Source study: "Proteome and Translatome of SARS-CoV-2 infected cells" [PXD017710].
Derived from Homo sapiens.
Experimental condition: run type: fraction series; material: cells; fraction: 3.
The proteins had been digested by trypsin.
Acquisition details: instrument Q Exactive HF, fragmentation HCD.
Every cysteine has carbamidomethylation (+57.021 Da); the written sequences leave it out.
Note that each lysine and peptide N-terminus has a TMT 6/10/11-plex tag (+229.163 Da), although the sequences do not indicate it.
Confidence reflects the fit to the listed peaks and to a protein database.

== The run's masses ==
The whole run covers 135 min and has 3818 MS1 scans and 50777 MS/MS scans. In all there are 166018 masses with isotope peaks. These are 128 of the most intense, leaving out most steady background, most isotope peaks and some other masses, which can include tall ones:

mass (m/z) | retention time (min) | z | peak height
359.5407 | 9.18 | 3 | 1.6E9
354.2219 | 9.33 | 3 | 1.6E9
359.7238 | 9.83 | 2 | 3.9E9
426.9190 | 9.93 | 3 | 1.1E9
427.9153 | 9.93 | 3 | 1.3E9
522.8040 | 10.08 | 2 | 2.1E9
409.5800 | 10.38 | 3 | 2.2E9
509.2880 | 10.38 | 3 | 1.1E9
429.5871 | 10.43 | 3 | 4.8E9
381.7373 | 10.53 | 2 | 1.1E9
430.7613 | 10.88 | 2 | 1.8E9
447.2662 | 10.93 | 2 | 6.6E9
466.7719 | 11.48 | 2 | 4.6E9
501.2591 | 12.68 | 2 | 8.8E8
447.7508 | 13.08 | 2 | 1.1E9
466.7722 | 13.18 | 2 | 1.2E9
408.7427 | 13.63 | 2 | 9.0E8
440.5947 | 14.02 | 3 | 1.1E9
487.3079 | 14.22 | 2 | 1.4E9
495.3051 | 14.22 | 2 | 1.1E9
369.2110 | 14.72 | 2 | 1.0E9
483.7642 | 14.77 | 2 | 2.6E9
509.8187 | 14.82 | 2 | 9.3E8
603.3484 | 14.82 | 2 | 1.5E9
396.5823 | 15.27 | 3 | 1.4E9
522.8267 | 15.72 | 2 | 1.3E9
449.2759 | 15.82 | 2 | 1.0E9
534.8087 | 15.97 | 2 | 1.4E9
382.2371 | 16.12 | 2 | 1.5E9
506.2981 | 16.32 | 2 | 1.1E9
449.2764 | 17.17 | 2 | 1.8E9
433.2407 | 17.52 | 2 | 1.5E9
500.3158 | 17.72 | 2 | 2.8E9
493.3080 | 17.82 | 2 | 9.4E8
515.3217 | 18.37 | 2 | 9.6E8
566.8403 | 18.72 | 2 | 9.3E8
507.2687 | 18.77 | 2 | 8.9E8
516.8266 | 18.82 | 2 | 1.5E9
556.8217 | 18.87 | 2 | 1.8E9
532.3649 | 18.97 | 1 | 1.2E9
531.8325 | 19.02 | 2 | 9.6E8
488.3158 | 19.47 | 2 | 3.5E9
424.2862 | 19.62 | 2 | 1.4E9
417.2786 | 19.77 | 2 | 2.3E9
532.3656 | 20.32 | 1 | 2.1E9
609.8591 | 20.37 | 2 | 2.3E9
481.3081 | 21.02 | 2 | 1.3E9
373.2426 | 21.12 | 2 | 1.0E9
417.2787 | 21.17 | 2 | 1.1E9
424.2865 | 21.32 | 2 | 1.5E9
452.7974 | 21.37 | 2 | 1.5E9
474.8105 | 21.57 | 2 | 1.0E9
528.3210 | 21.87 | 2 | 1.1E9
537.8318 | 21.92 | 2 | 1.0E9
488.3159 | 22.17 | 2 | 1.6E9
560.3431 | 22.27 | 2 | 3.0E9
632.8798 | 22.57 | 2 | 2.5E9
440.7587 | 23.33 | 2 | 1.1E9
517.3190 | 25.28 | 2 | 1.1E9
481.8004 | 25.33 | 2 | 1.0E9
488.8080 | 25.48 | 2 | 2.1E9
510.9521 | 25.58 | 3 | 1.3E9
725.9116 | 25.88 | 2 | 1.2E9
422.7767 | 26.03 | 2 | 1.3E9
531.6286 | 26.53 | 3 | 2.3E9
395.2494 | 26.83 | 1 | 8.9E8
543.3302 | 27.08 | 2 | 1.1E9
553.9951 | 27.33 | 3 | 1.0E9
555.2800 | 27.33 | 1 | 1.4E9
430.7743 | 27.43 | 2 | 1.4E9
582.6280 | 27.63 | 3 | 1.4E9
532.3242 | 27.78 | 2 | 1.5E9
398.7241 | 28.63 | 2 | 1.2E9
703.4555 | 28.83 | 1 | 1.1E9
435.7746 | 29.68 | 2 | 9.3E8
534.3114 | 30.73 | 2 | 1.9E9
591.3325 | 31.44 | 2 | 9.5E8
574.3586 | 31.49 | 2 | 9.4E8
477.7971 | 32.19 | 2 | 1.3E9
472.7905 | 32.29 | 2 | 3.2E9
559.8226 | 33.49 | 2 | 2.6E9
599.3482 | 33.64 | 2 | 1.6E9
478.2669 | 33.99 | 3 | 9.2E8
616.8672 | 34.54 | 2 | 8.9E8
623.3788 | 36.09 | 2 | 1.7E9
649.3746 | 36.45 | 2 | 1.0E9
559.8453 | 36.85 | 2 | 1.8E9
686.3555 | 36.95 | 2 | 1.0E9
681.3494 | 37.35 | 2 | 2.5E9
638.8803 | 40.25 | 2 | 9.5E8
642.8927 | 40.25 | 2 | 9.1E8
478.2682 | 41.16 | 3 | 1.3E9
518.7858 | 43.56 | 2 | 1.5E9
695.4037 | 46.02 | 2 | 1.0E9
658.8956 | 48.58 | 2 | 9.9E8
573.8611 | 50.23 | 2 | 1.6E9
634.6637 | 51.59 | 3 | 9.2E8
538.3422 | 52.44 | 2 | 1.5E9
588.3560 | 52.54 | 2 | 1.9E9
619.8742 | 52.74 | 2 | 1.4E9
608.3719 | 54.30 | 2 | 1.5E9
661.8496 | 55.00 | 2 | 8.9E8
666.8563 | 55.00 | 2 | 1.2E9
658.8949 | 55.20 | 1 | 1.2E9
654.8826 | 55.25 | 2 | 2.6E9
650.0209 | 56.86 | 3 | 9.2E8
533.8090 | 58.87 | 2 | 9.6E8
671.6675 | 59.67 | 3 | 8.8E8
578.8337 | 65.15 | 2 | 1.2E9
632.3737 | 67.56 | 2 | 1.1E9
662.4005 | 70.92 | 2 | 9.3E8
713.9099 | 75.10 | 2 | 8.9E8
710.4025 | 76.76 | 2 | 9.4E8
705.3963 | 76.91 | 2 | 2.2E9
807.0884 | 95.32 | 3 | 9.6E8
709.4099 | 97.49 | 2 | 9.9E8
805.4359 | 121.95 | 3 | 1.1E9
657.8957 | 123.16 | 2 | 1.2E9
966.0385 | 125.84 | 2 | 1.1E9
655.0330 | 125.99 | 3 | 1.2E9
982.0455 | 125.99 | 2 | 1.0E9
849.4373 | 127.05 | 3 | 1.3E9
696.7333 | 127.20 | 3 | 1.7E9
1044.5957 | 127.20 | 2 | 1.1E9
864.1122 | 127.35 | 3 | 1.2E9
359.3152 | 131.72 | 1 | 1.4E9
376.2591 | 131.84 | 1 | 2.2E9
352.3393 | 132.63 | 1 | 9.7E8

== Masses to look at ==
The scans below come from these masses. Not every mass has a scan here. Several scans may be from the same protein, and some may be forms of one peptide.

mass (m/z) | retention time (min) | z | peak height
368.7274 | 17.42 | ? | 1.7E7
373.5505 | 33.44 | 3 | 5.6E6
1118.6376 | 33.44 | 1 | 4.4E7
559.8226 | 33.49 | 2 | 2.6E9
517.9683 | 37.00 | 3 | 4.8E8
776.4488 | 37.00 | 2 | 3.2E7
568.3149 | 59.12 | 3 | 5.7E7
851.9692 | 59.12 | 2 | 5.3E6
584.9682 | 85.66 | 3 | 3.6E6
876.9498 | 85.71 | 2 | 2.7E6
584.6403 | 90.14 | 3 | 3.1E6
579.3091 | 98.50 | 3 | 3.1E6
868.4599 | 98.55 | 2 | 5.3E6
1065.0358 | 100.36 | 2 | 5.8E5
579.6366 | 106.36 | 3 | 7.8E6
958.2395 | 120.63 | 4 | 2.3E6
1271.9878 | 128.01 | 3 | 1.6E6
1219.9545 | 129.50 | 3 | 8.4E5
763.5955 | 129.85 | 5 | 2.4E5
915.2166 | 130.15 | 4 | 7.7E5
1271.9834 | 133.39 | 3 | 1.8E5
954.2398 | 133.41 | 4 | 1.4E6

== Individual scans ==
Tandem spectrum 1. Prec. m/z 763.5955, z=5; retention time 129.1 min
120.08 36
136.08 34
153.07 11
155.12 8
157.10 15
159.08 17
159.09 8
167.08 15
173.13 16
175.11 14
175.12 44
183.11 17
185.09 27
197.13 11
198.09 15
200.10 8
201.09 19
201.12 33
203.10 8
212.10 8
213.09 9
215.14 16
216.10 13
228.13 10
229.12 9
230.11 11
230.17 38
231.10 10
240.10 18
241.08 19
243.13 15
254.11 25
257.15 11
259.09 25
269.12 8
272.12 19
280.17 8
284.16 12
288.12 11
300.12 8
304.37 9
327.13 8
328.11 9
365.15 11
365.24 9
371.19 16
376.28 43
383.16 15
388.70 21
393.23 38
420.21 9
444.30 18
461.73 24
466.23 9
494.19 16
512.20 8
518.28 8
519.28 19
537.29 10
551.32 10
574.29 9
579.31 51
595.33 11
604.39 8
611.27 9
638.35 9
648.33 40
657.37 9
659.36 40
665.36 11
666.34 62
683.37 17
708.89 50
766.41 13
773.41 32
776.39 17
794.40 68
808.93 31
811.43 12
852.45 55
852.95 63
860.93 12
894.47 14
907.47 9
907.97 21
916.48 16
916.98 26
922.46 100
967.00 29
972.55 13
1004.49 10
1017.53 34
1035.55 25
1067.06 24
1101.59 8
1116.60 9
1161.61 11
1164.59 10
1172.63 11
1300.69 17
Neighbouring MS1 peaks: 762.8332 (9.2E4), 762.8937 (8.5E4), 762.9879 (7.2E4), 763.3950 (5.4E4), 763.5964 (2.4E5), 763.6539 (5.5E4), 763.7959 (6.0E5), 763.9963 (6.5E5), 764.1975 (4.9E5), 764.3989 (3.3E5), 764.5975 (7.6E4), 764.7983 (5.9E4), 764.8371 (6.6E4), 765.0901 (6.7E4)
Peptide candidates:
  YWSQQIEESTTVVTTQSAEVGAAETTLTELRR [secure, 99%]
From: Keratin, type I cytoskeletal 18 (KRT18, P05783) (or a close relative)
Marked peaks:
922.46  b5
794.40  b4
852.95  y16^2 13C
666.34  b3
852.45  y16^2
579.31  b2
708.89  y13^2
175.12  y1
648.33  b3-18
659.36  y12^2
230.17  cleaved tag
393.23  b1
1017.53  y19^2
136.08  Y immonium
201.12  internal-TV
773.41  y14^2
808.93  y15^2
967.00  y18^2
185.09  internal-TT-18
916.98  y17^2 13C
259.09  internal-EE
254.11  internal-AAE-18
1035.55  b6
1067.06  y20^2
907.97  y17-17^2
241.08  internal-EE-18
272.12  internal-AAE
201.09  internal-AE
444.30  y3
159.08  internal-SA
1300.69  y12-17
183.11  internal-TV-18
776.39  b4-18
916.48  y17^2
371.19  internal-QIE
173.13  internal-TV-28
215.14  internal-TL
243.13  internal-IE
157.10  internal-VG
198.09  internal-SQ-18
894.47  a5
175.11  internal-TT-28
766.41  a4
216.10  internal-SQ
972.55  y8-17
1172.63  y10-17
197.13  internal-TL-18
230.11  internal-TQ
288.12  internal-SAE
595.33  y10^2
228.13  internal-VGA
551.32  a2
231.10  internal-ET
1164.59  b7
638.35  a3
1116.60  y21^2
229.12  internal-EV
213.09  internal-ET-18
657.37  y5-17
907.47  y17-18^2
365.24  a1
1101.59  y9-17
200.10  internal-GAA
159.09  W immonium
203.10  internal-TT
212.10  internal-TQ-18

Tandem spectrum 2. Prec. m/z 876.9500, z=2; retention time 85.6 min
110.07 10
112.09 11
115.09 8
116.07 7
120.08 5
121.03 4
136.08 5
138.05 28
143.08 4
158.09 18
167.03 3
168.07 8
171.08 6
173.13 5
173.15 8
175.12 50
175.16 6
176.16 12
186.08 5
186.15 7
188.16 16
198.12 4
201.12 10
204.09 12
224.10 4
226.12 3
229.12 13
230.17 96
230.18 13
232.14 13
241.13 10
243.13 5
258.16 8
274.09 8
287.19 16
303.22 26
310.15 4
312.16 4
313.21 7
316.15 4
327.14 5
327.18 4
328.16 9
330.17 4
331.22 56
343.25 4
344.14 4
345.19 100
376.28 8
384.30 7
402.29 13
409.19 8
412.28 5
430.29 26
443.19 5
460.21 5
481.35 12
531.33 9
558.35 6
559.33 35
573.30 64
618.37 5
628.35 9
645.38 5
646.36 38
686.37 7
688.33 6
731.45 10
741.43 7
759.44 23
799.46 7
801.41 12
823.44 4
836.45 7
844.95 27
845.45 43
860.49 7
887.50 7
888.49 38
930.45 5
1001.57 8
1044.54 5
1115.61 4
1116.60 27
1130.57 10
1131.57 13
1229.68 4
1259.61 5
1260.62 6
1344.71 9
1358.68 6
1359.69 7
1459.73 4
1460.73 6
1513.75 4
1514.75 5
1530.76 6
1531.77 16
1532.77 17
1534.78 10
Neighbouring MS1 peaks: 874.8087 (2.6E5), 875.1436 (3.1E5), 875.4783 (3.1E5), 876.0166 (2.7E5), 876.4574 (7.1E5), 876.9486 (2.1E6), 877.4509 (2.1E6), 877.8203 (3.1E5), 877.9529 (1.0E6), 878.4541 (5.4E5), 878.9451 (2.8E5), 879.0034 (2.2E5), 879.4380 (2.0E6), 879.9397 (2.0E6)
Peptide candidates:
  TVQ[Deamidated]SLEIDLDSM[Oxidation]R [secure, 98%]
From: Keratin, type I cytoskeletal 18 (KRT18, P05783) (or a close relative)
Marked peaks:
345.19  y3-64
230.17  cleaved tag
573.30  y5-64
331.22  b1
175.12  y1
845.45  precursor-64^2 13C
888.49  b6
646.36  b4
559.33  b3
1116.60  b8
844.95  precursor-64^2
303.22  a1
430.29  b2
759.44  b5
158.09  y1-17
1131.57  y10-64 13C
402.29  a2
801.41  y7-64
112.09  R-17 immonium
1130.57  y10-64
731.45  a5
531.33  a3
628.35  b4-18
1344.71  b10
409.19  y3
258.16  y2-64
1001.57  b7
1359.69  y12-64 13C
741.43  b5-18
860.49  a6
1260.62  y11-64 13C
1358.68  y12-64
688.33  y6-64
412.28  b2-18
1259.61  y11-64
460.21  y4-64
618.37  a4
930.45  y8-64
330.17  internal-Q[Deamidated]SL
344.14  internal-DLD
1229.68  b9
316.15  internal-VQ[Deamidated]S
312.16  internal-Q[Deamidated]SL-18

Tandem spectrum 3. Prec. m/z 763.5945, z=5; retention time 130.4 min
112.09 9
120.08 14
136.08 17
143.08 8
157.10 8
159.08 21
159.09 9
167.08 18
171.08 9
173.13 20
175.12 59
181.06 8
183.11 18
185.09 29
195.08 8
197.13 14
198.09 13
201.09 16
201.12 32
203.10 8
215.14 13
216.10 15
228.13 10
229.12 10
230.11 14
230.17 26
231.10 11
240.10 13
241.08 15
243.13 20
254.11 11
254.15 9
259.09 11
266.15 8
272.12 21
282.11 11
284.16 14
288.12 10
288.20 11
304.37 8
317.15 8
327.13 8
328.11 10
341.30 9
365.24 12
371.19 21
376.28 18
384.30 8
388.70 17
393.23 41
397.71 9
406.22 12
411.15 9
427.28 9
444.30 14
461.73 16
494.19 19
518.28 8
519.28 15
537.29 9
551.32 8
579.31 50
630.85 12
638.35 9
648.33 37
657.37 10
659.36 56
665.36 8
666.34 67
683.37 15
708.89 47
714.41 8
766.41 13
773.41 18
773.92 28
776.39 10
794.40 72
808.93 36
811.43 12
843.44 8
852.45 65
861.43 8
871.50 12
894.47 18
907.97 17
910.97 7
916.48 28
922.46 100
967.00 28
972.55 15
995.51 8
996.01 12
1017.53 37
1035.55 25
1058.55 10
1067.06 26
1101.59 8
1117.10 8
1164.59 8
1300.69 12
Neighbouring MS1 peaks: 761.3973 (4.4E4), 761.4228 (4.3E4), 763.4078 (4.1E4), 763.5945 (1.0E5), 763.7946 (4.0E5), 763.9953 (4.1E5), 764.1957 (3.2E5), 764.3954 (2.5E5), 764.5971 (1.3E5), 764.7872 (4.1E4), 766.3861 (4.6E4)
The same precursor as scan 1. Shared peaks include scan 1's y13^2, y14^2, y15^2, y16^2, y17^2, y18^2, y19^2 and y20^2.
Peptide candidates:
  YWSQQIEESTTVVTTQSAEVGAAETTLTELRR [secure, 99%]
From: Keratin, type I cytoskeletal 18 (KRT18, P05783) (or a close relative)
Marked peaks:
922.46  b5
794.40  b4
666.34  b3
852.45  y16^2
175.12  y1
659.36  y12^2
579.31  b2
708.89  y13^2
393.23  b1
1017.53  y19^2
648.33  b3-18
808.93  y15^2
201.12  internal-TV
185.09  internal-TT-18
916.48  y17^2
967.00  y18^2
773.92  y14^2 13C
230.17  cleaved tag
1067.06  y20^2
1035.55  b6
371.19  internal-QIE
272.12  internal-AAE
159.08  internal-SA
173.13  internal-TV-28
243.13  internal-IE
773.41  y14^2
894.47  a5
183.11  internal-TV-18
136.08  Y immonium
907.97  y17-17^2
201.09  internal-AE
972.55  y8-17
241.08  internal-EE-18
216.10  internal-SQ
230.11  internal-TQ
444.30  y3
197.13  internal-TL-18
766.41  a4
215.14  internal-TL
198.09  internal-SQ-18
1300.69  y12-17
365.24  a1
871.50  y7-17
630.85  y11^2
231.10  internal-ET
259.09  internal-EE
254.11  internal-AAE-18
288.12  internal-SAE
776.39  b4-18
229.12  internal-EV
228.13  internal-VGA
1058.55  y20-17^2
657.37  y5-17
159.09  W immonium
638.35  a3
112.09  R-17 immonium
427.28  y3-17
317.15  internal-TQS
143.08  internal-AA
157.10  internal-VG
203.10  internal-TT
551.32  a2
1164.59  b7
843.44  y16-18^2
1101.59  y9-17

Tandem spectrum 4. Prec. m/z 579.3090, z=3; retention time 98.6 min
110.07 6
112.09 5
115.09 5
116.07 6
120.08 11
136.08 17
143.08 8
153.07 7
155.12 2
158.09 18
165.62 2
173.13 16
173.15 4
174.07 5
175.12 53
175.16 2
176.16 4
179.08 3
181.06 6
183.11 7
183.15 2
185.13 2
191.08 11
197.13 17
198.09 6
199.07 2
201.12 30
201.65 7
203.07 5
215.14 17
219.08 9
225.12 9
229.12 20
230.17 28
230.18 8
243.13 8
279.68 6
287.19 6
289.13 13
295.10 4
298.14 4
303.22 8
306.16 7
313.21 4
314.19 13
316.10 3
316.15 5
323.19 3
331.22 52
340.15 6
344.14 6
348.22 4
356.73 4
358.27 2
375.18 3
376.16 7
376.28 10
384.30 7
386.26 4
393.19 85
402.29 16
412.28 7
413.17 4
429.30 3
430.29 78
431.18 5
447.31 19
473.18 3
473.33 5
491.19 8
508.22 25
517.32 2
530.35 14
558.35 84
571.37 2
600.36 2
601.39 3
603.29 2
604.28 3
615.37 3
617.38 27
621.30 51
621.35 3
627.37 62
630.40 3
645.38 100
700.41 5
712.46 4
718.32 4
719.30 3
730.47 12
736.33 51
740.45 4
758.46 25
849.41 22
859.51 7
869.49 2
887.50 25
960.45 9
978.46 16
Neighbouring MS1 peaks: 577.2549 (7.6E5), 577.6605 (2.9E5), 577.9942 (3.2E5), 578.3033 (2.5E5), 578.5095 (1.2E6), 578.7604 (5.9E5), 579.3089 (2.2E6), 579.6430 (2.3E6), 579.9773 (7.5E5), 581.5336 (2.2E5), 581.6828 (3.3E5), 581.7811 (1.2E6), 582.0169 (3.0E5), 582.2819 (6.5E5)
Against scan 2, this peptide measures about 16.98 Da lighter. Shared peaks include that scan's b1, b2 and y1.
Peptide candidates:
  TVQSLEIDLDSMR [secure, 99%]
From: Keratin, type I cytoskeletal 18 (KRT18, P05783) (or a close relative)
Marked peaks:
645.38  b4
393.19  y3
558.35  b3
430.29  b2
627.37  b4-18
175.12  y1
331.22  b1
621.30  y5
736.33  y6
201.12  internal-SL
230.17  cleaved tag
617.38  a4
887.50  b6
508.22  y4
758.46  b5
849.41  y7
229.12  internal-ID
158.09  y1-17
215.14  internal-LE-28
173.13  internal-SL-28
402.29  a2
978.46  y8
530.35  a3
289.13  y2-17
730.47  a5
191.08  internal-SM-28
225.12  internal-LE-18
219.08  internal-SM
960.45  y8-18
491.19  y4-17
243.13  internal-LE
303.22  a1
412.28  b2-18
859.51  a6
376.16  y3-17
183.11  internal-SL-18
306.16  y2
344.14  internal-DLD
203.07  internal-DS
112.09  R-17 immonium
431.18  internal-DLDS
316.15  internal-LDS
298.14  internal-LDS-18
740.45  b5-18
718.32  y6-18
375.18  y3-18
719.30  y6-17
604.28  y5-17
869.49  b6-18
603.29  y5-18

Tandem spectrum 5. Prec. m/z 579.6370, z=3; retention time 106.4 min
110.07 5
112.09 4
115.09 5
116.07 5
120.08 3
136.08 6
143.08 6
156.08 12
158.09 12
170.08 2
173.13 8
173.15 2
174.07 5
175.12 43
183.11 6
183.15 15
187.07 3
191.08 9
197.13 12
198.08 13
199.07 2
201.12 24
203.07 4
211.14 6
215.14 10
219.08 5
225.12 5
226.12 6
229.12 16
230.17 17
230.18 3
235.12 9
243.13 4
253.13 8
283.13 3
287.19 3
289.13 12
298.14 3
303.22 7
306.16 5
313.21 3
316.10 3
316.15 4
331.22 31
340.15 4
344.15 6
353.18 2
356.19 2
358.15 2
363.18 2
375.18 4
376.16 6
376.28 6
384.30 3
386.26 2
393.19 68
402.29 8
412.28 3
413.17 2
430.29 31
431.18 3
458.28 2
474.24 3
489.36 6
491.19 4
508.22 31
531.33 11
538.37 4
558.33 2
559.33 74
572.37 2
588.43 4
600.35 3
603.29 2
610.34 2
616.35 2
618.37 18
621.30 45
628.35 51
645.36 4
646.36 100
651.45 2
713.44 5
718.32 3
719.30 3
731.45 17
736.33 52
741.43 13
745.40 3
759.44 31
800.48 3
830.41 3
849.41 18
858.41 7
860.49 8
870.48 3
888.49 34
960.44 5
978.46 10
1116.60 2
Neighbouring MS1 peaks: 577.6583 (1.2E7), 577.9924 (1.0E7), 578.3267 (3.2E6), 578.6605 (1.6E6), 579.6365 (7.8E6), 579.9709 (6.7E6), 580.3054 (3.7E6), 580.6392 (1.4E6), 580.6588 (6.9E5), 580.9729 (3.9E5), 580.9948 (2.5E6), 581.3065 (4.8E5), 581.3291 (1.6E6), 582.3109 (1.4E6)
Relative to scan 4, this peptide measures about 0.98 Da heavier. Recurring here: scan 4's y1, y2, y3, y4, y5, y6, y7 and y8. Moved by the same mass: scan 4's b3 to 559.33, b4 to 646.36, b5 to 759.44, b6 to 888.49.
Peptide candidates:
  TVQ[Deamidated]SLEIDLDSMR [secure, 99%]
From: Keratin, type I cytoskeletal 18 (KRT18, P05783) (or a close relative)
Marked peaks:
646.36  b4
559.33  b3
393.19  y3
736.33  y6
628.35  b4-18
621.30  y5
175.12  y1
888.49  b6
759.44  b5
331.22  b1
430.29  b2
508.22  y4
201.12  internal-SL
618.37  a4
849.41  y7
731.45  a5
230.17  cleaved tag
229.12  internal-VQ[Deamidated]
741.43  b5-18
158.09  y1-17
289.13  y2-17
531.33  a3
978.46  y8
215.14  internal-LE-28
191.08  internal-SM-28
402.29  a2
860.49  a6
173.13  internal-SL-28
303.22  a1
344.15  internal-DLD
183.11  internal-SL-18
376.16  y3-17
225.12  internal-LE-18
306.16  y2
219.08  internal-SM
960.44  y8-18
491.19  y4-17
316.15  internal-VQ[Deamidated]S
112.09  R-17 immonium
243.13  internal-LE
203.07  internal-DS
375.18  y3-18
412.28  b2-18
718.32  y6-18
298.14  internal-VQ[Deamidated]S-18
431.18  internal-DLDS
719.30  y6-17
870.48  b6-18
1116.60  b8
603.29  y5-18

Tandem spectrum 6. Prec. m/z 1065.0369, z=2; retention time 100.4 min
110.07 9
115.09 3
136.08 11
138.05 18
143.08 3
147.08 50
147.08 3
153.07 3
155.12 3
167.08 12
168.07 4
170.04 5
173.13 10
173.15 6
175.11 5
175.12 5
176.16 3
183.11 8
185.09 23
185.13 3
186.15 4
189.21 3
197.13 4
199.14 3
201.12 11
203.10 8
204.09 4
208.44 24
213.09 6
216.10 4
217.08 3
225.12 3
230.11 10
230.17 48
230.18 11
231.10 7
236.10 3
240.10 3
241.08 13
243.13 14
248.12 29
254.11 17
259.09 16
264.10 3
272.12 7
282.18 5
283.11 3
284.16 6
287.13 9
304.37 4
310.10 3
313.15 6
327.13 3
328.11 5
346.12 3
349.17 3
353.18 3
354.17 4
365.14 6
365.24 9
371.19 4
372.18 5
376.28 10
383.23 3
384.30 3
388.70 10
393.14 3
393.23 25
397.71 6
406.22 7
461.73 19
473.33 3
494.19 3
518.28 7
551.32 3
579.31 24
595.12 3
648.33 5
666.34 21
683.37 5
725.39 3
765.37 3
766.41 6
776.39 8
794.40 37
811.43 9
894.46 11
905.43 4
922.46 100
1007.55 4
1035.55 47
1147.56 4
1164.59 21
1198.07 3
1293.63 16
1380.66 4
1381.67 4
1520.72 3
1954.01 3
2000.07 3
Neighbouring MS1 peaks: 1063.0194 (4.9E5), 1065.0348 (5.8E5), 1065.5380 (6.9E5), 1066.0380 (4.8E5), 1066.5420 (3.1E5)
Against scan 3, this peptide measures about 1684.88 Da lighter. The peaks in common include that scan's b1, b2, b3, b4, b5, b6 and b7.
Peptide candidates:
  YWSQQIEESTTVVTTQ [secure, 99%]
From: Keratin, type I cytoskeletal 18 (KRT18, P05783) (or a close relative)
Marked peaks:
922.46  b5
147.08  y1
230.17  cleaved tag
1035.55  b6
794.40  b4
248.12  y2
393.23  b1
579.31  b2
185.09  internal-TT-18
1164.59  b7
666.34  b3
259.09  internal-EE
1293.63  b8
243.13  internal-IE
241.08  internal-EE-18
136.08  Y immonium
201.12  internal-TV
894.46  a5
230.11  y2-18
173.13  internal-TV-28
365.24  a1
203.10  internal-TT
776.39  b4-18
183.11  internal-TV-18
231.10  y2-17
766.41  a4
328.11  internal-EES-18
648.33  b3-18
372.18  internal-IEE
175.11  internal-TT-28
905.43  b5-17
1381.67  b9 13C
1380.66  b9
216.10  internal-SQ
371.19  internal-QIE
1007.55  a6
354.17  internal-IEE-18
1147.56  b7-17
349.17  y3
551.32  a2
217.08  internal-ES
353.18  internal-QIE-18
225.12  internal-IE-18
346.12  internal-EES
199.14  internal-VV

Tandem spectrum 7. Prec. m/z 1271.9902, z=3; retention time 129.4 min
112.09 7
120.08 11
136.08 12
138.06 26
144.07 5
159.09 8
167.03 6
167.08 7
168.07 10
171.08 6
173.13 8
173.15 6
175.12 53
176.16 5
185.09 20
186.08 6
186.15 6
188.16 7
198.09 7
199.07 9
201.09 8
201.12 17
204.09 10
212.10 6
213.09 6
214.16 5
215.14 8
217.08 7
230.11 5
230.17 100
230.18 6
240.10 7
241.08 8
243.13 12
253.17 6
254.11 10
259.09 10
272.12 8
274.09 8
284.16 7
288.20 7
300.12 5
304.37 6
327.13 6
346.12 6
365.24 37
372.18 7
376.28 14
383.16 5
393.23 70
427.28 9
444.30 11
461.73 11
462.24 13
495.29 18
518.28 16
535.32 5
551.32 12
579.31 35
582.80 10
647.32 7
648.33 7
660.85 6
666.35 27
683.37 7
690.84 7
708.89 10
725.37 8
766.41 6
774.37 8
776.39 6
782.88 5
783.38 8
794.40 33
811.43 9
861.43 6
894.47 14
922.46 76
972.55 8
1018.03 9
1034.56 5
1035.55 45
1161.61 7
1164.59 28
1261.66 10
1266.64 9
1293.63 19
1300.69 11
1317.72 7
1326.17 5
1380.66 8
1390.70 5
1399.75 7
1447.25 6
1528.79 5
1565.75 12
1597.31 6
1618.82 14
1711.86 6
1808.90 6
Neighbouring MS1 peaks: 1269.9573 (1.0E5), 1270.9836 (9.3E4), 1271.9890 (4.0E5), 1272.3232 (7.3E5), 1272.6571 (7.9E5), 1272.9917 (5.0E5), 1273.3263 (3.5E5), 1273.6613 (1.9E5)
The same neutral mass as scan 1, in a different charge state and at about the same time. The peaks in common include scan 1's b3, b4, b5, b6, b7, y1, y3 and y13^2.
Peptide candidates:
  YWSQQIEESTTVVTTQSAEVGAAETTLTELRR [probable, 90%]
From: Keratin, type I cytoskeletal 18 (KRT18, P05783) (or a close relative)
Marked peaks:
230.17  cleaved tag
922.46  b5
393.23  b1
175.12  y1
1035.55  b6
365.24  a1
579.31  b2
794.40  b4
1164.59  b7
666.35  b3
1293.63  b8
495.29  y8^2
201.12  internal-TV
894.47  a5
551.32  a2
136.08  Y immonium
243.13  internal-IE
444.30  y3
1300.69  y12-17
254.11  internal-AAE-18
708.89  y13^2
259.09  internal-EE
199.07  internal-ES-18
427.28  y3-17
201.09  internal-AE
241.08  internal-EE-18
1380.66  b9
972.55  y8-17
272.12  internal-AAE
173.13  internal-TV-28
159.09  W immonium
215.14  internal-TL
372.18  internal-IEE
1399.75  y13-17
1317.72  y12
217.08  internal-ES
112.09  R-17 immonium
648.33  b3-18
346.12  internal-EES
776.39  b4-18
212.10  internal-TQ-18
766.41  a4
230.11  internal-TQ
1528.79  y14-17

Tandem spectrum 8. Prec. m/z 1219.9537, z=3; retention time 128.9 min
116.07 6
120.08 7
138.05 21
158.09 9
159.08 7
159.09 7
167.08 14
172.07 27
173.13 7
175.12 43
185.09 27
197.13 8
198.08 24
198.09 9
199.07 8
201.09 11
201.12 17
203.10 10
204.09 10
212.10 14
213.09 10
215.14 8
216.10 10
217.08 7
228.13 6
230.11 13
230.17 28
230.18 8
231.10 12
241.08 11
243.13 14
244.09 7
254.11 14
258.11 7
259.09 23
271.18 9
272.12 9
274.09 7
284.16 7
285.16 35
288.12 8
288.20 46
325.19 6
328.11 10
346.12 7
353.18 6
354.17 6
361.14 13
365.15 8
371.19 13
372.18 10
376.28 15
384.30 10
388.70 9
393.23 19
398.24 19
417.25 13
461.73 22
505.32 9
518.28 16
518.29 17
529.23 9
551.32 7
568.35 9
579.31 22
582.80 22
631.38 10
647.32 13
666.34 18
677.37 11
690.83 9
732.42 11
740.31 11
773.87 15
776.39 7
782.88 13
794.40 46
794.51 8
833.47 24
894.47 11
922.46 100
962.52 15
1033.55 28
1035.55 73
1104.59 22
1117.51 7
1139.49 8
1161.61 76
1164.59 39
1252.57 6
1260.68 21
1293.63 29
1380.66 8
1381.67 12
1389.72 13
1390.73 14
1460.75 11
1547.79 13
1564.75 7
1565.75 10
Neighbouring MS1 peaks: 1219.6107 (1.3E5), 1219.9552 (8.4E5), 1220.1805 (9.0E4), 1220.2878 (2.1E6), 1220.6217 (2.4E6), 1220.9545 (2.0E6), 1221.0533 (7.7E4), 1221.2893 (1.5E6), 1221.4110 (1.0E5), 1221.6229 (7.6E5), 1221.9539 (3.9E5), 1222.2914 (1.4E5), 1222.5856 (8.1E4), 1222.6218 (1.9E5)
Relative to scan 3, this peptide measures about 156.10 Da lighter. The peaks in common include scan 3's b1, b2, b3, b4, b5, b6, b7 and y1. Moved by the same mass: scan 3's y3 to 288.20 (y2 here).
Peptide candidates:
  YWSQQIEESTTVVTTQSAEVGAAETTLTELR [secure, 99%]
From: Keratin, type I cytoskeletal 18 (KRT18, P05783) (or a close relative)
Marked peaks:
922.46  b5
1161.61  y11
1035.55  b6
794.40  b4
288.20  y2
175.12  y1
1164.59  b7
1293.63  b8
230.17  cleaved tag
1033.55  y9
185.09  internal-TT-18
833.47  y7
259.09  internal-EE
1104.59  y10
579.31  b2
1260.68  y12
393.23  b1
666.34  b3
518.29  y4
201.12  internal-TV
962.52  y8
254.11  internal-AAE-18
1390.73  y13 13C
243.13  internal-IE
212.10  internal-TQ-18
230.11  internal-TQ
1389.72  y13
371.19  internal-QIE
1547.79  y15
417.25  y3
231.10  internal-ET
1381.67  b9 13C
732.42  y6
894.47  a5
241.08  internal-EE-18
201.09  internal-AE
1460.75  y14
372.18  internal-IEE
1565.75  b11-18 13C
328.11  internal-EES-18
213.09  internal-ET-18
216.10  internal-SQ
631.38  y5
203.10  internal-TT
272.12  internal-AAE
271.18  y2-17
158.09  y1-17
198.09  internal-SQ-18
215.14  internal-TL
1380.66  b9
199.07  internal-ES-18
197.13  internal-TL-18
288.12  internal-SAE
159.09  W immonium
346.12  internal-EES
159.08  internal-SA
173.13  internal-TV-28
1564.75  b11-18
551.32  a2
776.39  b4-18
217.08  internal-ES
353.18  internal-QIE-18
354.17  internal-IEE-18
228.13  internal-VGA

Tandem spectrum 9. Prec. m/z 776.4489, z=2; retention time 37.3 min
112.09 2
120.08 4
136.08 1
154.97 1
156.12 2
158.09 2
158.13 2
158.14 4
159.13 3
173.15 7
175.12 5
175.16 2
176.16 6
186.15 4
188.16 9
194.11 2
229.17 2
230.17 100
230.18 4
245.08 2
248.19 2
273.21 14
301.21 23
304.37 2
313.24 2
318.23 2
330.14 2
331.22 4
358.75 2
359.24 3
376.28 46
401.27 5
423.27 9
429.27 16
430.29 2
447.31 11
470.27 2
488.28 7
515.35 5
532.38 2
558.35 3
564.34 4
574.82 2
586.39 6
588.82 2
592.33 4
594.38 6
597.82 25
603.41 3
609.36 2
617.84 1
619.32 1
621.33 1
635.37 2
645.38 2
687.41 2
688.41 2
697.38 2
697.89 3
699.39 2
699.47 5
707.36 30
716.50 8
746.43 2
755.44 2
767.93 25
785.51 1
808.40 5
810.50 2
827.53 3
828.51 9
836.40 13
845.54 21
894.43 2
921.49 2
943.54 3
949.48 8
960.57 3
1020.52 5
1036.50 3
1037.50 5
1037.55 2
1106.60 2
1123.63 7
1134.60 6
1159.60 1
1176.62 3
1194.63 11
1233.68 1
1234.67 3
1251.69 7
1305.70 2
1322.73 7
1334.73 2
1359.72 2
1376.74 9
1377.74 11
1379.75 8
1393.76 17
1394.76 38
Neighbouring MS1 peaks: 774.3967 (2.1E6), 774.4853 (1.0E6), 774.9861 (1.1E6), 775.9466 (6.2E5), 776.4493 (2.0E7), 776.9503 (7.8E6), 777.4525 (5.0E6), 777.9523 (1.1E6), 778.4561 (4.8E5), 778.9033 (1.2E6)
Peptide candidates:
  AQYDELARK [secure, 99%]
From: Keratin, type I cytoskeletal 18 (KRT18, P05783) (or a close relative)
Marked peaks:
230.17  cleaved tag
376.28  y1
707.36  b4
767.93  precursor-17^2
301.21  b1
845.54  y5
429.27  b2
273.21  a1
836.40  b5
828.51  y5-17
423.27  y5^2
949.48  b6
716.50  y4
1251.69  y8
1123.63  y7
586.39  y3-17
699.47  y4-17
401.27  a2
1020.52  b7
808.40  a5
515.35  y2-17
564.34  a3
592.33  b3
1234.67  y8-17
960.57  y6
827.53  y5-18
943.54  y6-17
603.41  y3
1176.62  b8
470.27  internal-ELAR
1106.60  y7-17
358.75  y4^2
112.09  R-17 immonium
921.49  a6
588.82  b8^2
245.08  internal-DE
532.38  y2
617.84  y8-17^2
136.08  Y immonium
1233.68  y8-18
1159.60  b8-17

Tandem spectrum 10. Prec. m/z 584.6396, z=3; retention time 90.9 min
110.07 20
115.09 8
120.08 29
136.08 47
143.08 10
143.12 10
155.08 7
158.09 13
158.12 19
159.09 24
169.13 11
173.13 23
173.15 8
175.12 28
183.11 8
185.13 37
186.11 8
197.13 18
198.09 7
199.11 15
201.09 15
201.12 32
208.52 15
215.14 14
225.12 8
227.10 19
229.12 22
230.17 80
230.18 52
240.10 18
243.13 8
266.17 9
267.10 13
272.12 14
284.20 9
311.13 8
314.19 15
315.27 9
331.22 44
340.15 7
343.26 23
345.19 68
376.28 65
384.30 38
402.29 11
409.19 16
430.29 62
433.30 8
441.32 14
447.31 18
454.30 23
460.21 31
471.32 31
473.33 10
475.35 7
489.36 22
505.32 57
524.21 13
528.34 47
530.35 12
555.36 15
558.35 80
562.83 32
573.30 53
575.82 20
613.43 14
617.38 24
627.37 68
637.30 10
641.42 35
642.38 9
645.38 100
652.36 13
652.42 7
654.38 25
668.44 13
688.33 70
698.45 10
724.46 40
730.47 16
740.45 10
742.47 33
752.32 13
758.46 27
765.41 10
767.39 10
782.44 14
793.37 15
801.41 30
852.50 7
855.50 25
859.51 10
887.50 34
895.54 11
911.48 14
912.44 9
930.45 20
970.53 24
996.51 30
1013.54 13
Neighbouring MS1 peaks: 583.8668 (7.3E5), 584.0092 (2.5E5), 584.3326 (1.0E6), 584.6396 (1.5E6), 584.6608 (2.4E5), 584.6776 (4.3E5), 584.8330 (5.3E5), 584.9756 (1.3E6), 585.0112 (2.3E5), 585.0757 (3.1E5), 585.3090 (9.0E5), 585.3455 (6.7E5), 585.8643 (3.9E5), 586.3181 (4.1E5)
Relative to scan 2, the neutral mass is about 0.99 Da lighter. The peaks in common include that scan's b1, b2, y1 and y3. Shifted by that mass: scan 2's b3 to 558.35, b4 to 645.38, b5 to 758.46, b6 to 887.50.
Peptide candidates:
  TVQSLEIDLDSM[Oxidation]R [secure, 99%]
From: Keratin, type I cytoskeletal 18 (KRT18, P05783) (or a close relative)
Marked peaks:
645.38  b4
230.17  cleaved tag
558.35  b3
688.33  y6-64
345.19  y3-64
627.37  b4-18
430.29  b2
573.30  y5-64
331.22  b1
887.50  b6
460.21  y4-64
801.41  y7-64
175.12  y1
758.46  b5
617.38  a4
930.45  y8-64
730.47  a5
409.19  y3
752.32  y6
158.09  y1-17
524.21  y4
530.35  a3
402.29  a2
637.30  y5
740.45  b5-18
859.51  a6

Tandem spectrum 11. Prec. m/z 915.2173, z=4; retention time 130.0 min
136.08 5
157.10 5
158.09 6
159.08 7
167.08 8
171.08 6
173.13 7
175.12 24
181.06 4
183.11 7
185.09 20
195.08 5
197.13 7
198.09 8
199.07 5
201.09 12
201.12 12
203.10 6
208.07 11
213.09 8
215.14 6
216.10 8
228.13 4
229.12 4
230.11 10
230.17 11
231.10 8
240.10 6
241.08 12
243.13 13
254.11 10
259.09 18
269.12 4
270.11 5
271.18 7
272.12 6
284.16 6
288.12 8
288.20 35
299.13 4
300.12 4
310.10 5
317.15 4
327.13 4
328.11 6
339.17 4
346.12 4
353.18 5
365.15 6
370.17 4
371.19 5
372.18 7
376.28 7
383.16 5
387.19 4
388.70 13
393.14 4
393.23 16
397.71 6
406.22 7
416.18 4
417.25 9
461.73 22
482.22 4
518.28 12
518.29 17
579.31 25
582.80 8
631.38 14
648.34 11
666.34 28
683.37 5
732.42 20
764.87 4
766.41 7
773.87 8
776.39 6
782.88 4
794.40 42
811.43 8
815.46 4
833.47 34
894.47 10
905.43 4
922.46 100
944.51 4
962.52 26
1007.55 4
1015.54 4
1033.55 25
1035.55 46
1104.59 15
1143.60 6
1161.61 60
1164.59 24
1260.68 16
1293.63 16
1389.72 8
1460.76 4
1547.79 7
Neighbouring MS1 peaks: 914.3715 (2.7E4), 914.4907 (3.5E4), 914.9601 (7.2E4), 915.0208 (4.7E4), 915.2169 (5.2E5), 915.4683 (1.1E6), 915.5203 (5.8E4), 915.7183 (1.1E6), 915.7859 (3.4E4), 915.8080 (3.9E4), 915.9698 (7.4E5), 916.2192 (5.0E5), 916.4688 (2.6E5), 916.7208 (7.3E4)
The same neutral mass as scan 8, at another charge. The peaks in common include scan 8's y8, y9, y10, y11, y12, y13, y14 and y15.
Peptide candidates:
  YWSQQIEESTTVVTTQSAEVGAAETTLTELR [secure, 99%]
From: Keratin, type I cytoskeletal 18 (KRT18, P05783) (or a close relative)
Marked peaks:
922.46  b5
1161.61  y11
1035.55  b6
794.40  b4
288.20  y2
833.47  y7
666.34  b3
962.52  y8
1033.55  y9
579.31  b2
175.12  y1
1164.59  b7
732.42  y6
185.09  internal-TT-18
259.09  internal-EE
518.29  y4
1260.68  y12
1293.63  b8
393.23  b1
1104.59  y10
631.38  y5
243.13  internal-IE
201.12  internal-TV
201.09  internal-AE
241.08  internal-EE-18
230.17  cleaved tag
648.34  b3-18
230.11  internal-TQ
894.47  a5
254.11  internal-AAE-18
417.25  y3
216.10  internal-SQ
231.10  internal-ET
198.09  internal-SQ-18
213.09  internal-ET-18
1389.72  y13
288.12  internal-SAE
173.13  internal-TV-28
271.18  y2-17
766.41  a4
183.11  internal-TV-18
372.18  internal-IEE
159.08  internal-SA
1547.79  y15
197.13  internal-TL-18
328.11  internal-EES-18
158.09  y1-17
215.14  internal-TL
1143.60  y11-18
272.12  internal-AAE
203.10  internal-TT
776.39  b4-18
371.19  internal-QIE
136.08  Y immonium
157.10  internal-VG
270.11  internal-SAE-18
353.18  internal-QIE-18
944.51  y8-18
905.43  b5-17
317.15  internal-TQS
1460.76  y14
228.13  internal-VGA
1015.54  y9-18
346.12  internal-EES
229.12  internal-EV
1007.55  a6
815.46  y7-18
299.13  internal-TQS-18
416.18  internal-QSAE
387.19  internal-SAEV

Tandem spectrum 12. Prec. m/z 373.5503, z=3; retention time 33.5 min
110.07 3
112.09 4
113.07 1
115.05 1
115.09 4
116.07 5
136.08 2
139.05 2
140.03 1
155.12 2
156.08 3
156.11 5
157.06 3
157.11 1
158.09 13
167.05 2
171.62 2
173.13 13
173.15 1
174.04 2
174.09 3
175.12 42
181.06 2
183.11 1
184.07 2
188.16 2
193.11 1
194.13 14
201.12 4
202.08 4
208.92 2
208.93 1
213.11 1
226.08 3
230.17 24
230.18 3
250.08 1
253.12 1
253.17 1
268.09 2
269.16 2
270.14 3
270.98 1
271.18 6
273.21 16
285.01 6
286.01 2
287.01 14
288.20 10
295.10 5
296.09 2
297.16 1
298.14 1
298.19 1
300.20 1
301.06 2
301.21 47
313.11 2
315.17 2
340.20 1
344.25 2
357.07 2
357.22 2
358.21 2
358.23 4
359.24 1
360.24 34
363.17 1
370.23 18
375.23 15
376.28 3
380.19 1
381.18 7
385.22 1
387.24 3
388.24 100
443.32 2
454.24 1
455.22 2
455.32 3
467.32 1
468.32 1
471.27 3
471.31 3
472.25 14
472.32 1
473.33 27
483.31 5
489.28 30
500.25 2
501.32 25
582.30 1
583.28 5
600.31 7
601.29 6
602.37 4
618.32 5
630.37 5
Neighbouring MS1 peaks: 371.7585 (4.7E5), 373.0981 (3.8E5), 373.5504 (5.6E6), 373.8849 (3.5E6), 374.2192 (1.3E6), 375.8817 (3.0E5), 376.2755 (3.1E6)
Peptide candidates:
  ASLENSLR [secure, 99%]
From: Keratin, type I cytoskeletal 18 (KRT18, P05783) (or a close relative)
Marked peaks:
388.24  b2
301.21  b1
175.12  y1
360.24  a2
489.28  y4
473.33  a3
501.32  b3
230.17  cleaved tag
370.23  b2-18
273.21  a1
375.23  y3
472.25  y4-17
173.13  internal-SL-28
158.09  y1-17
288.20  y2
600.31  y5-18
271.18  y2-17
601.29  y5-17
618.32  y5
630.37  b4
483.31  b3-18
202.08  internal-NS
201.12  internal-SL
112.09  R-17 immonium
602.37  a4
174.09  internal-NS-28
471.27  y4-18
184.07  internal-NS-18
357.22  y3-18
315.17  internal-NSL
358.21  y3-17
297.16  internal-NSL-18
183.11  internal-SL-18
157.11  y1-18

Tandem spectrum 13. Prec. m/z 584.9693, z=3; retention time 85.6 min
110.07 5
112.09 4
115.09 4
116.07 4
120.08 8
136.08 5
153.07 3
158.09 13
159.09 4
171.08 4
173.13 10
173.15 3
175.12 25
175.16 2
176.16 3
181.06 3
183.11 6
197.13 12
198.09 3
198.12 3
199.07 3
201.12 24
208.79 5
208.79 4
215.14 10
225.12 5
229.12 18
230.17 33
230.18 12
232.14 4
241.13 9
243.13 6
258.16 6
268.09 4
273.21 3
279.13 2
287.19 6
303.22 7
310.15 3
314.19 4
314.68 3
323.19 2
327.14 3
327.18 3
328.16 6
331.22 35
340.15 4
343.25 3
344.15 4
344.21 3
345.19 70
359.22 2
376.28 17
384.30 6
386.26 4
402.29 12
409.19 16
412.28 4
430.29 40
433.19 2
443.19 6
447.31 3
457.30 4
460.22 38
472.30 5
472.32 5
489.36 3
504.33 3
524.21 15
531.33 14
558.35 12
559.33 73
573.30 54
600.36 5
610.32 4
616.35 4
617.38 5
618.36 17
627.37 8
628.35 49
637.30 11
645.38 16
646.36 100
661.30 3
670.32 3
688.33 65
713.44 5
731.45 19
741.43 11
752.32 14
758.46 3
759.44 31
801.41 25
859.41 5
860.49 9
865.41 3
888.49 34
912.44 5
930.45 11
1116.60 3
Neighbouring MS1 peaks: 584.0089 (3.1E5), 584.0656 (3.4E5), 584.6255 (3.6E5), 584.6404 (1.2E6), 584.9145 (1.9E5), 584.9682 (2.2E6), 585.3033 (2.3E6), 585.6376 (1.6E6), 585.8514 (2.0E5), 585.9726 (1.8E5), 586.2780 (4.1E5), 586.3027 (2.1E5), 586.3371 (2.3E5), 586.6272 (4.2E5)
The same neutral mass as scan 2, at another charge and at about the same time. Shared peaks include scan 2's b2, b3, b4, b5, b6, b8, y1 and y3.
Peptide candidates:
  TVQ[Deamidated]SLEIDLDSM[Oxidation]R [secure, 98%]
From: Keratin, type I cytoskeletal 18 (KRT18, P05783) (or a close relative)
Marked peaks:
646.36  b4
559.33  b3
345.19  y3-64
688.33  y6-64
573.30  y5-64
628.35  b4-18
430.29  b2
460.22  y4-64
331.22  b1
888.49  b6
230.17  cleaved tag
759.44  b5
801.41  y7-64
175.12  y1
201.12  internal-SL
731.45  a5
229.12  internal-VQ[Deamidated]
618.36  a4
409.19  y3
524.21  y4
531.33  a3
752.32  y6
158.09  y1-17
402.29  a2
637.30  y5
741.43  b5-18
930.45  y8-64
215.14  internal-LE-28
173.13  internal-SL-28
860.49  a6
303.22  a1
183.11  internal-SL-18
243.13  internal-LE
258.16  y2-64
225.12  internal-LE-18
344.15  internal-DLD
112.09  R-17 immonium
412.28  b2-18
865.41  y7
1116.60  b8
153.07  y2-17^2

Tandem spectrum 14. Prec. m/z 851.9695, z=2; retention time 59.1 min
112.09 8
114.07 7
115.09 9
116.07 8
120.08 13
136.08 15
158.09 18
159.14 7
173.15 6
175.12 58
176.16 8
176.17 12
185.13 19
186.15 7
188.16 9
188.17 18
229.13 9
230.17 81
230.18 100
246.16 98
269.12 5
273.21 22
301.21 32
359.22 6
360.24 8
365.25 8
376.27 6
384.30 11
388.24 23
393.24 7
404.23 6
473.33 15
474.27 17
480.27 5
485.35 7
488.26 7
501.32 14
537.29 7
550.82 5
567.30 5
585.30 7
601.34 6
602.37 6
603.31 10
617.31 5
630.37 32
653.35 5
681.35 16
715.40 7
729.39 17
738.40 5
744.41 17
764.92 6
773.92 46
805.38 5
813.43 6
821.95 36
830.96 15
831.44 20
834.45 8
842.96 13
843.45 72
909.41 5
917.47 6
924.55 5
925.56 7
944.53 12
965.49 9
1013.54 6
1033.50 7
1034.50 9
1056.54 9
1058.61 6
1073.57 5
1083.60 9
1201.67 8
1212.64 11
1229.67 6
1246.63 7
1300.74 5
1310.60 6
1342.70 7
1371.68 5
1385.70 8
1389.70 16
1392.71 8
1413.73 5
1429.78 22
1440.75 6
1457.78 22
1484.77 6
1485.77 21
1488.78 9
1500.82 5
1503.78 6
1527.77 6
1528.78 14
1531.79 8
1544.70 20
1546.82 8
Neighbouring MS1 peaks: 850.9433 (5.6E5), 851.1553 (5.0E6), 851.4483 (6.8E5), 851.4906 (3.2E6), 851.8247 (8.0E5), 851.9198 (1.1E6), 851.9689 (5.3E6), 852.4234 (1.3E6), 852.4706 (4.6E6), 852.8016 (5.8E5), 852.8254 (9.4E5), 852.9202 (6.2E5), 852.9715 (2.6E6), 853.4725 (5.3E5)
Relative to scan 12, this peptide measures about 584.30 Da heavier. Recurring here: scan 12's b1, b2, b3, b4 and y1. Shifted by that mass: scan 12's y4 to 1073.57 (y9 here).
Peptide candidates:
  ASLENSLREVEAR [secure, 99%]
From: Keratin, type I cytoskeletal 18 (KRT18, P05783) (or a close relative)
Marked peaks:
246.16  y2
230.17  cleaved tag
843.45  precursor-17^2
175.12  y1
301.21  b1
630.37  b4
388.24  b2
1429.78  a11
273.21  a1
1457.78  b11
831.44  b6
158.09  y1-17
729.39  b11^2
474.27  y4
744.41  b5
473.33  a3
501.32  b3
842.96  precursor-18^2
944.53  b7
1212.64  b9-17
603.31  y5
1083.60  b8-17
1056.54  y9-17
229.13  y2-17
112.09  R-17 immonium
1201.67  a9
1385.70  y12-17
360.24  a2
585.30  y5-18
537.29  y9^2
1229.67  b9
764.92  b12^2
813.43  b6-18
1440.75  b11-17
602.37  a4
1073.57  y9
480.27  y8^2
550.82  b8^2

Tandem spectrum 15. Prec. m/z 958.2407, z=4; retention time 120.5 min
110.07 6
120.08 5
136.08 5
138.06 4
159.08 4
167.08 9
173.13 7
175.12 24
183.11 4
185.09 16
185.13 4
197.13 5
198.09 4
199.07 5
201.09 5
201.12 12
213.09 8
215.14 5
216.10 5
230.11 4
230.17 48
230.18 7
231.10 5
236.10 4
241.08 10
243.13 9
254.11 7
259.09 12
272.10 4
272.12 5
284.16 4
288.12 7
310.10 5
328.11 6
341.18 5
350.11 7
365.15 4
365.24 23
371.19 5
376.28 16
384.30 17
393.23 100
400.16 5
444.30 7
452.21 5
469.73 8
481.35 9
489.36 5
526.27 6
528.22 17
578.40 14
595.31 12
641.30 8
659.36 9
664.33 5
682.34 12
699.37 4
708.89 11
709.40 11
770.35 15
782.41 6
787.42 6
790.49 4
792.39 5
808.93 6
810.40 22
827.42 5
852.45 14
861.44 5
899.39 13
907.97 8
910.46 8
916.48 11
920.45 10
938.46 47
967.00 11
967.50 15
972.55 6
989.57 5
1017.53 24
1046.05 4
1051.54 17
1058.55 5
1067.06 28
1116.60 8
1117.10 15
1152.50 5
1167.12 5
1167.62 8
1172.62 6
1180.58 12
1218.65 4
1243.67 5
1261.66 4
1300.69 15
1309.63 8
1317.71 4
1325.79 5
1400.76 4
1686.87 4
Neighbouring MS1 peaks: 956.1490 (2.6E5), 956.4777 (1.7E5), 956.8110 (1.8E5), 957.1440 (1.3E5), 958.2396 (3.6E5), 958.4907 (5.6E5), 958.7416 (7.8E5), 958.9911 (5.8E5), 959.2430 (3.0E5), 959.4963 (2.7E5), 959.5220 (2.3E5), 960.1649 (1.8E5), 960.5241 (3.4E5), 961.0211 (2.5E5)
Against scan 7, the neutral mass is about 15.98 Da heavier. Shared peaks include scan 7's b1, y1, y3, y12 and y13^2. Moved by the same mass: that scan's b2 to 595.31, b3 to 682.34, b4 to 810.40, b5 to 938.46, b6 to 1051.54.
Peptide candidates:
  YW[Oxidation]SQQIEESTTVVTTQSAEVGAAETTLTELRR [probable, 90%]
From: Keratin, type I cytoskeletal 18 (KRT18, P05783) (or a close relative)
Marked peaks:
393.23  b1
230.17  cleaved tag
938.46  b5
1067.06  y20^2
175.12  y1
1017.53  y19^2
365.24  a1
810.40  b4
1051.54  b6
1300.69  y12-17
967.50  y18^2 13C
1117.10  y21^2 13C
852.45  y16^2
595.31  b2
682.34  b3
201.12  internal-TV
1180.58  b7
259.09  internal-EE
967.00  y18^2
916.48  y17^2
709.40  y13^2 13C
708.89  y13^2
241.08  internal-EE-18
920.45  b5-18
659.36  y12^2
243.13  internal-IE
907.97  y17-17^2
1116.60  y21^2
1167.62  y22^2 13C
1309.63  b8
910.46  a5
213.09  internal-ET-18
173.13  internal-TV-28
444.30  y3
254.11  internal-AAE-18
288.12  internal-SAE
808.93  y15^2
782.41  a4
972.55  y8-17
1172.62  y10-17
216.10  internal-SQ
136.08  Y immonium
231.10  internal-ET
201.09  internal-AE
989.57  y8
272.12  internal-AAE
1058.55  y20-17^2
215.14  internal-TL
1167.12  y22^2
1243.67  y11-17
371.19  internal-QIE
792.39  b4-18
664.33  b3-18
197.13  internal-TL-18
230.11  internal-TQ
183.11  internal-TV-18
1686.87  y16-17
159.08  internal-SA
198.09  internal-SQ-18
1317.71  y12

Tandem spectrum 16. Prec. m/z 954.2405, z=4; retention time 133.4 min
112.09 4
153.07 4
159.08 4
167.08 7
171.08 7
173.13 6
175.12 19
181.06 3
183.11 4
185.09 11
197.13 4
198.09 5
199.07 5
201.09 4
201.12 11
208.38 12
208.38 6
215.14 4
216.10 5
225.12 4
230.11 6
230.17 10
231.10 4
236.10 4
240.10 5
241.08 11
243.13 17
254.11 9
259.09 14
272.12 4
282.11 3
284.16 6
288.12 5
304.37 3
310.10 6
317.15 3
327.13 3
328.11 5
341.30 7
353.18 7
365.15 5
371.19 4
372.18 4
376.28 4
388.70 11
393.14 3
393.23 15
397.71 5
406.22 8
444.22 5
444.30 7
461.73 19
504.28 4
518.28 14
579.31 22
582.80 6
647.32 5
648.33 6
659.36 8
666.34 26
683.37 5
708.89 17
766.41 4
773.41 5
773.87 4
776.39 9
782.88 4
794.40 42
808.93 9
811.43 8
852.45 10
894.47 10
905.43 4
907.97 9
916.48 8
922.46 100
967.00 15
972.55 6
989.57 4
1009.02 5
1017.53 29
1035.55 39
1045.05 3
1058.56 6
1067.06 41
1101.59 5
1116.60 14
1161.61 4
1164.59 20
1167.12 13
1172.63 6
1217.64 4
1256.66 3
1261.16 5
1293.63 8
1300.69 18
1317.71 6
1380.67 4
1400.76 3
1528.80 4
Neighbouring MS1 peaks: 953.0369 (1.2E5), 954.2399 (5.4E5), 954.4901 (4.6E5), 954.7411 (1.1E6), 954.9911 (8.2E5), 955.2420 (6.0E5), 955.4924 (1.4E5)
The same neutral mass as scan 3, in a different charge state, but 3 min later. Recurring here: that scan's y13^2, y14^2, y15^2, y16^2, y17^2, y18^2, y19^2 and y20^2.
Peptide candidates:
  YWSQQIEESTTVVTTQSAEVGAAETTLTELRR [secure, 99%]
From: Keratin, type I cytoskeletal 18 (KRT18, P05783) (or a close relative)
Marked peaks:
922.46  b5
794.40  b4
1067.06  y20^2
1035.55  b6
1017.53  y19^2
666.34  b3
579.31  b2
1164.59  b7
175.12  y1
1300.69  y12-17
243.13  internal-IE
708.89  y13^2
967.00  y18^2
393.23  b1
1116.60  y21^2
259.09  internal-EE
1167.12  y22^2
201.12  internal-TV
241.08  internal-EE-18
230.17  cleaved tag
894.47  a5
852.45  y16^2
808.93  y15^2
254.11  internal-AAE-18
776.39  b4-18
907.97  y17-17^2
1293.63  b8
916.48  y17^2
659.36  y12^2
444.30  y3
353.18  internal-QIE-18
648.33  b3-18
1317.71  y12
173.13  internal-TV-28
1058.56  y20-17^2
230.11  internal-TQ
1172.63  y10-17
972.55  y8-17
1261.16  y24^2
198.09  internal-SQ-18
773.41  y14^2
1101.59  y9-17
1009.02  y19-17^2
216.10  internal-SQ
288.12  internal-SAE
201.09  internal-AE
183.11  internal-TV-18
231.10  internal-ET
989.57  y8
766.41  a4
272.12  internal-AAE
197.13  internal-TL-18
371.19  internal-QIE
905.43  b5-17
372.18  internal-IEE
1380.67  b9
1528.80  y14-17
112.09  R-17 immonium
215.14  internal-TL
225.12  internal-IE-18
1217.64  y23^2
159.08  internal-SA
317.15  internal-TQS

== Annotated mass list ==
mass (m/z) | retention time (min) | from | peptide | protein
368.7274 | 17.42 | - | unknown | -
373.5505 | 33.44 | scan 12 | ASLENSLR | KRT18 (or a close relative)
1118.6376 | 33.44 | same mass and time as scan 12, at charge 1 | ASLENSLR | KRT18 (or a close relative)
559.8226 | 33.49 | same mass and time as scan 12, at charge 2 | ASLENSLR | KRT18 (or a close relative)
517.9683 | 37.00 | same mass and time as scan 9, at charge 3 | AQYDELARK | KRT18 (or a close relative)
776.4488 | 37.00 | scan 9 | AQYDELARK | KRT18 (or a close relative)
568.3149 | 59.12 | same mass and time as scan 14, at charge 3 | ASLENSLREVEAR | KRT18 (or a close relative)
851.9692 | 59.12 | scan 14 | ASLENSLREVEAR | KRT18 (or a close relative)
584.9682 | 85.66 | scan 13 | TVQ[Deamidated]SLEIDLDSM[Oxidation]R | KRT18 (or a close relative)
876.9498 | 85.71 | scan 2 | TVQ[Deamidated]SLEIDLDSM[Oxidation]R | KRT18 (or a close relative)
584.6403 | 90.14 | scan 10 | TVQSLEIDLDSM[Oxidation]R | KRT18 (or a close relative)
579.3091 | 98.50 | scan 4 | TVQSLEIDLDSMR | KRT18 (or a close relative)
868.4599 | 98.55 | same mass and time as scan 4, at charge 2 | TVQSLEIDLDSMR | KRT18 (or a close relative)
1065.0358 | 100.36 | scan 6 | YWSQQIEESTTVVTTQ | KRT18 (or a close relative)
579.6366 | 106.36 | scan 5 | TVQ[Deamidated]SLEIDLDSMR | KRT18 (or a close relative)
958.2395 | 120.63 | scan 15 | YW[Oxidation]SQQIEESTTVVTTQSAEVGAAETTLTELRR | KRT18 (or a close relative)
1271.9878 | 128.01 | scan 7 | YWSQQIEESTTVVTTQSAEVGAAETTLTELRR | KRT18 (or a close relative)
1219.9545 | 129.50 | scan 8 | YWSQQIEESTTVVTTQSAEVGAAETTLTELR | KRT18 (or a close relative)
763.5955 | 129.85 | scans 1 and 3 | YWSQQIEESTTVVTTQSAEVGAAETTLTELRR | KRT18 (or a close relative)
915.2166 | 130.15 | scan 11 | YWSQQIEESTTVVTTQSAEVGAAETTLTELR | KRT18 (or a close relative)
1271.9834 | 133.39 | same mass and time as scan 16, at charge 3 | YWSQQIEESTTVVTTQSAEVGAAETTLTELRR | KRT18 (or a close relative)
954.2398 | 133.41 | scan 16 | YWSQQIEESTTVVTTQSAEVGAAETTLTELRR | KRT18 (or a close relative)

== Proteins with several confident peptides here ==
- Scans 1, 2, 3, 4, 5, 6, 7, 8, 9, 10, 11, 12, 13, 14, 15 and 16: 7 peptides of Keratin, type I cytoskeletal 18 (KRT18, P05783). These scans cover residues 254-262, 270-314 and 318-330 of its 430 residues.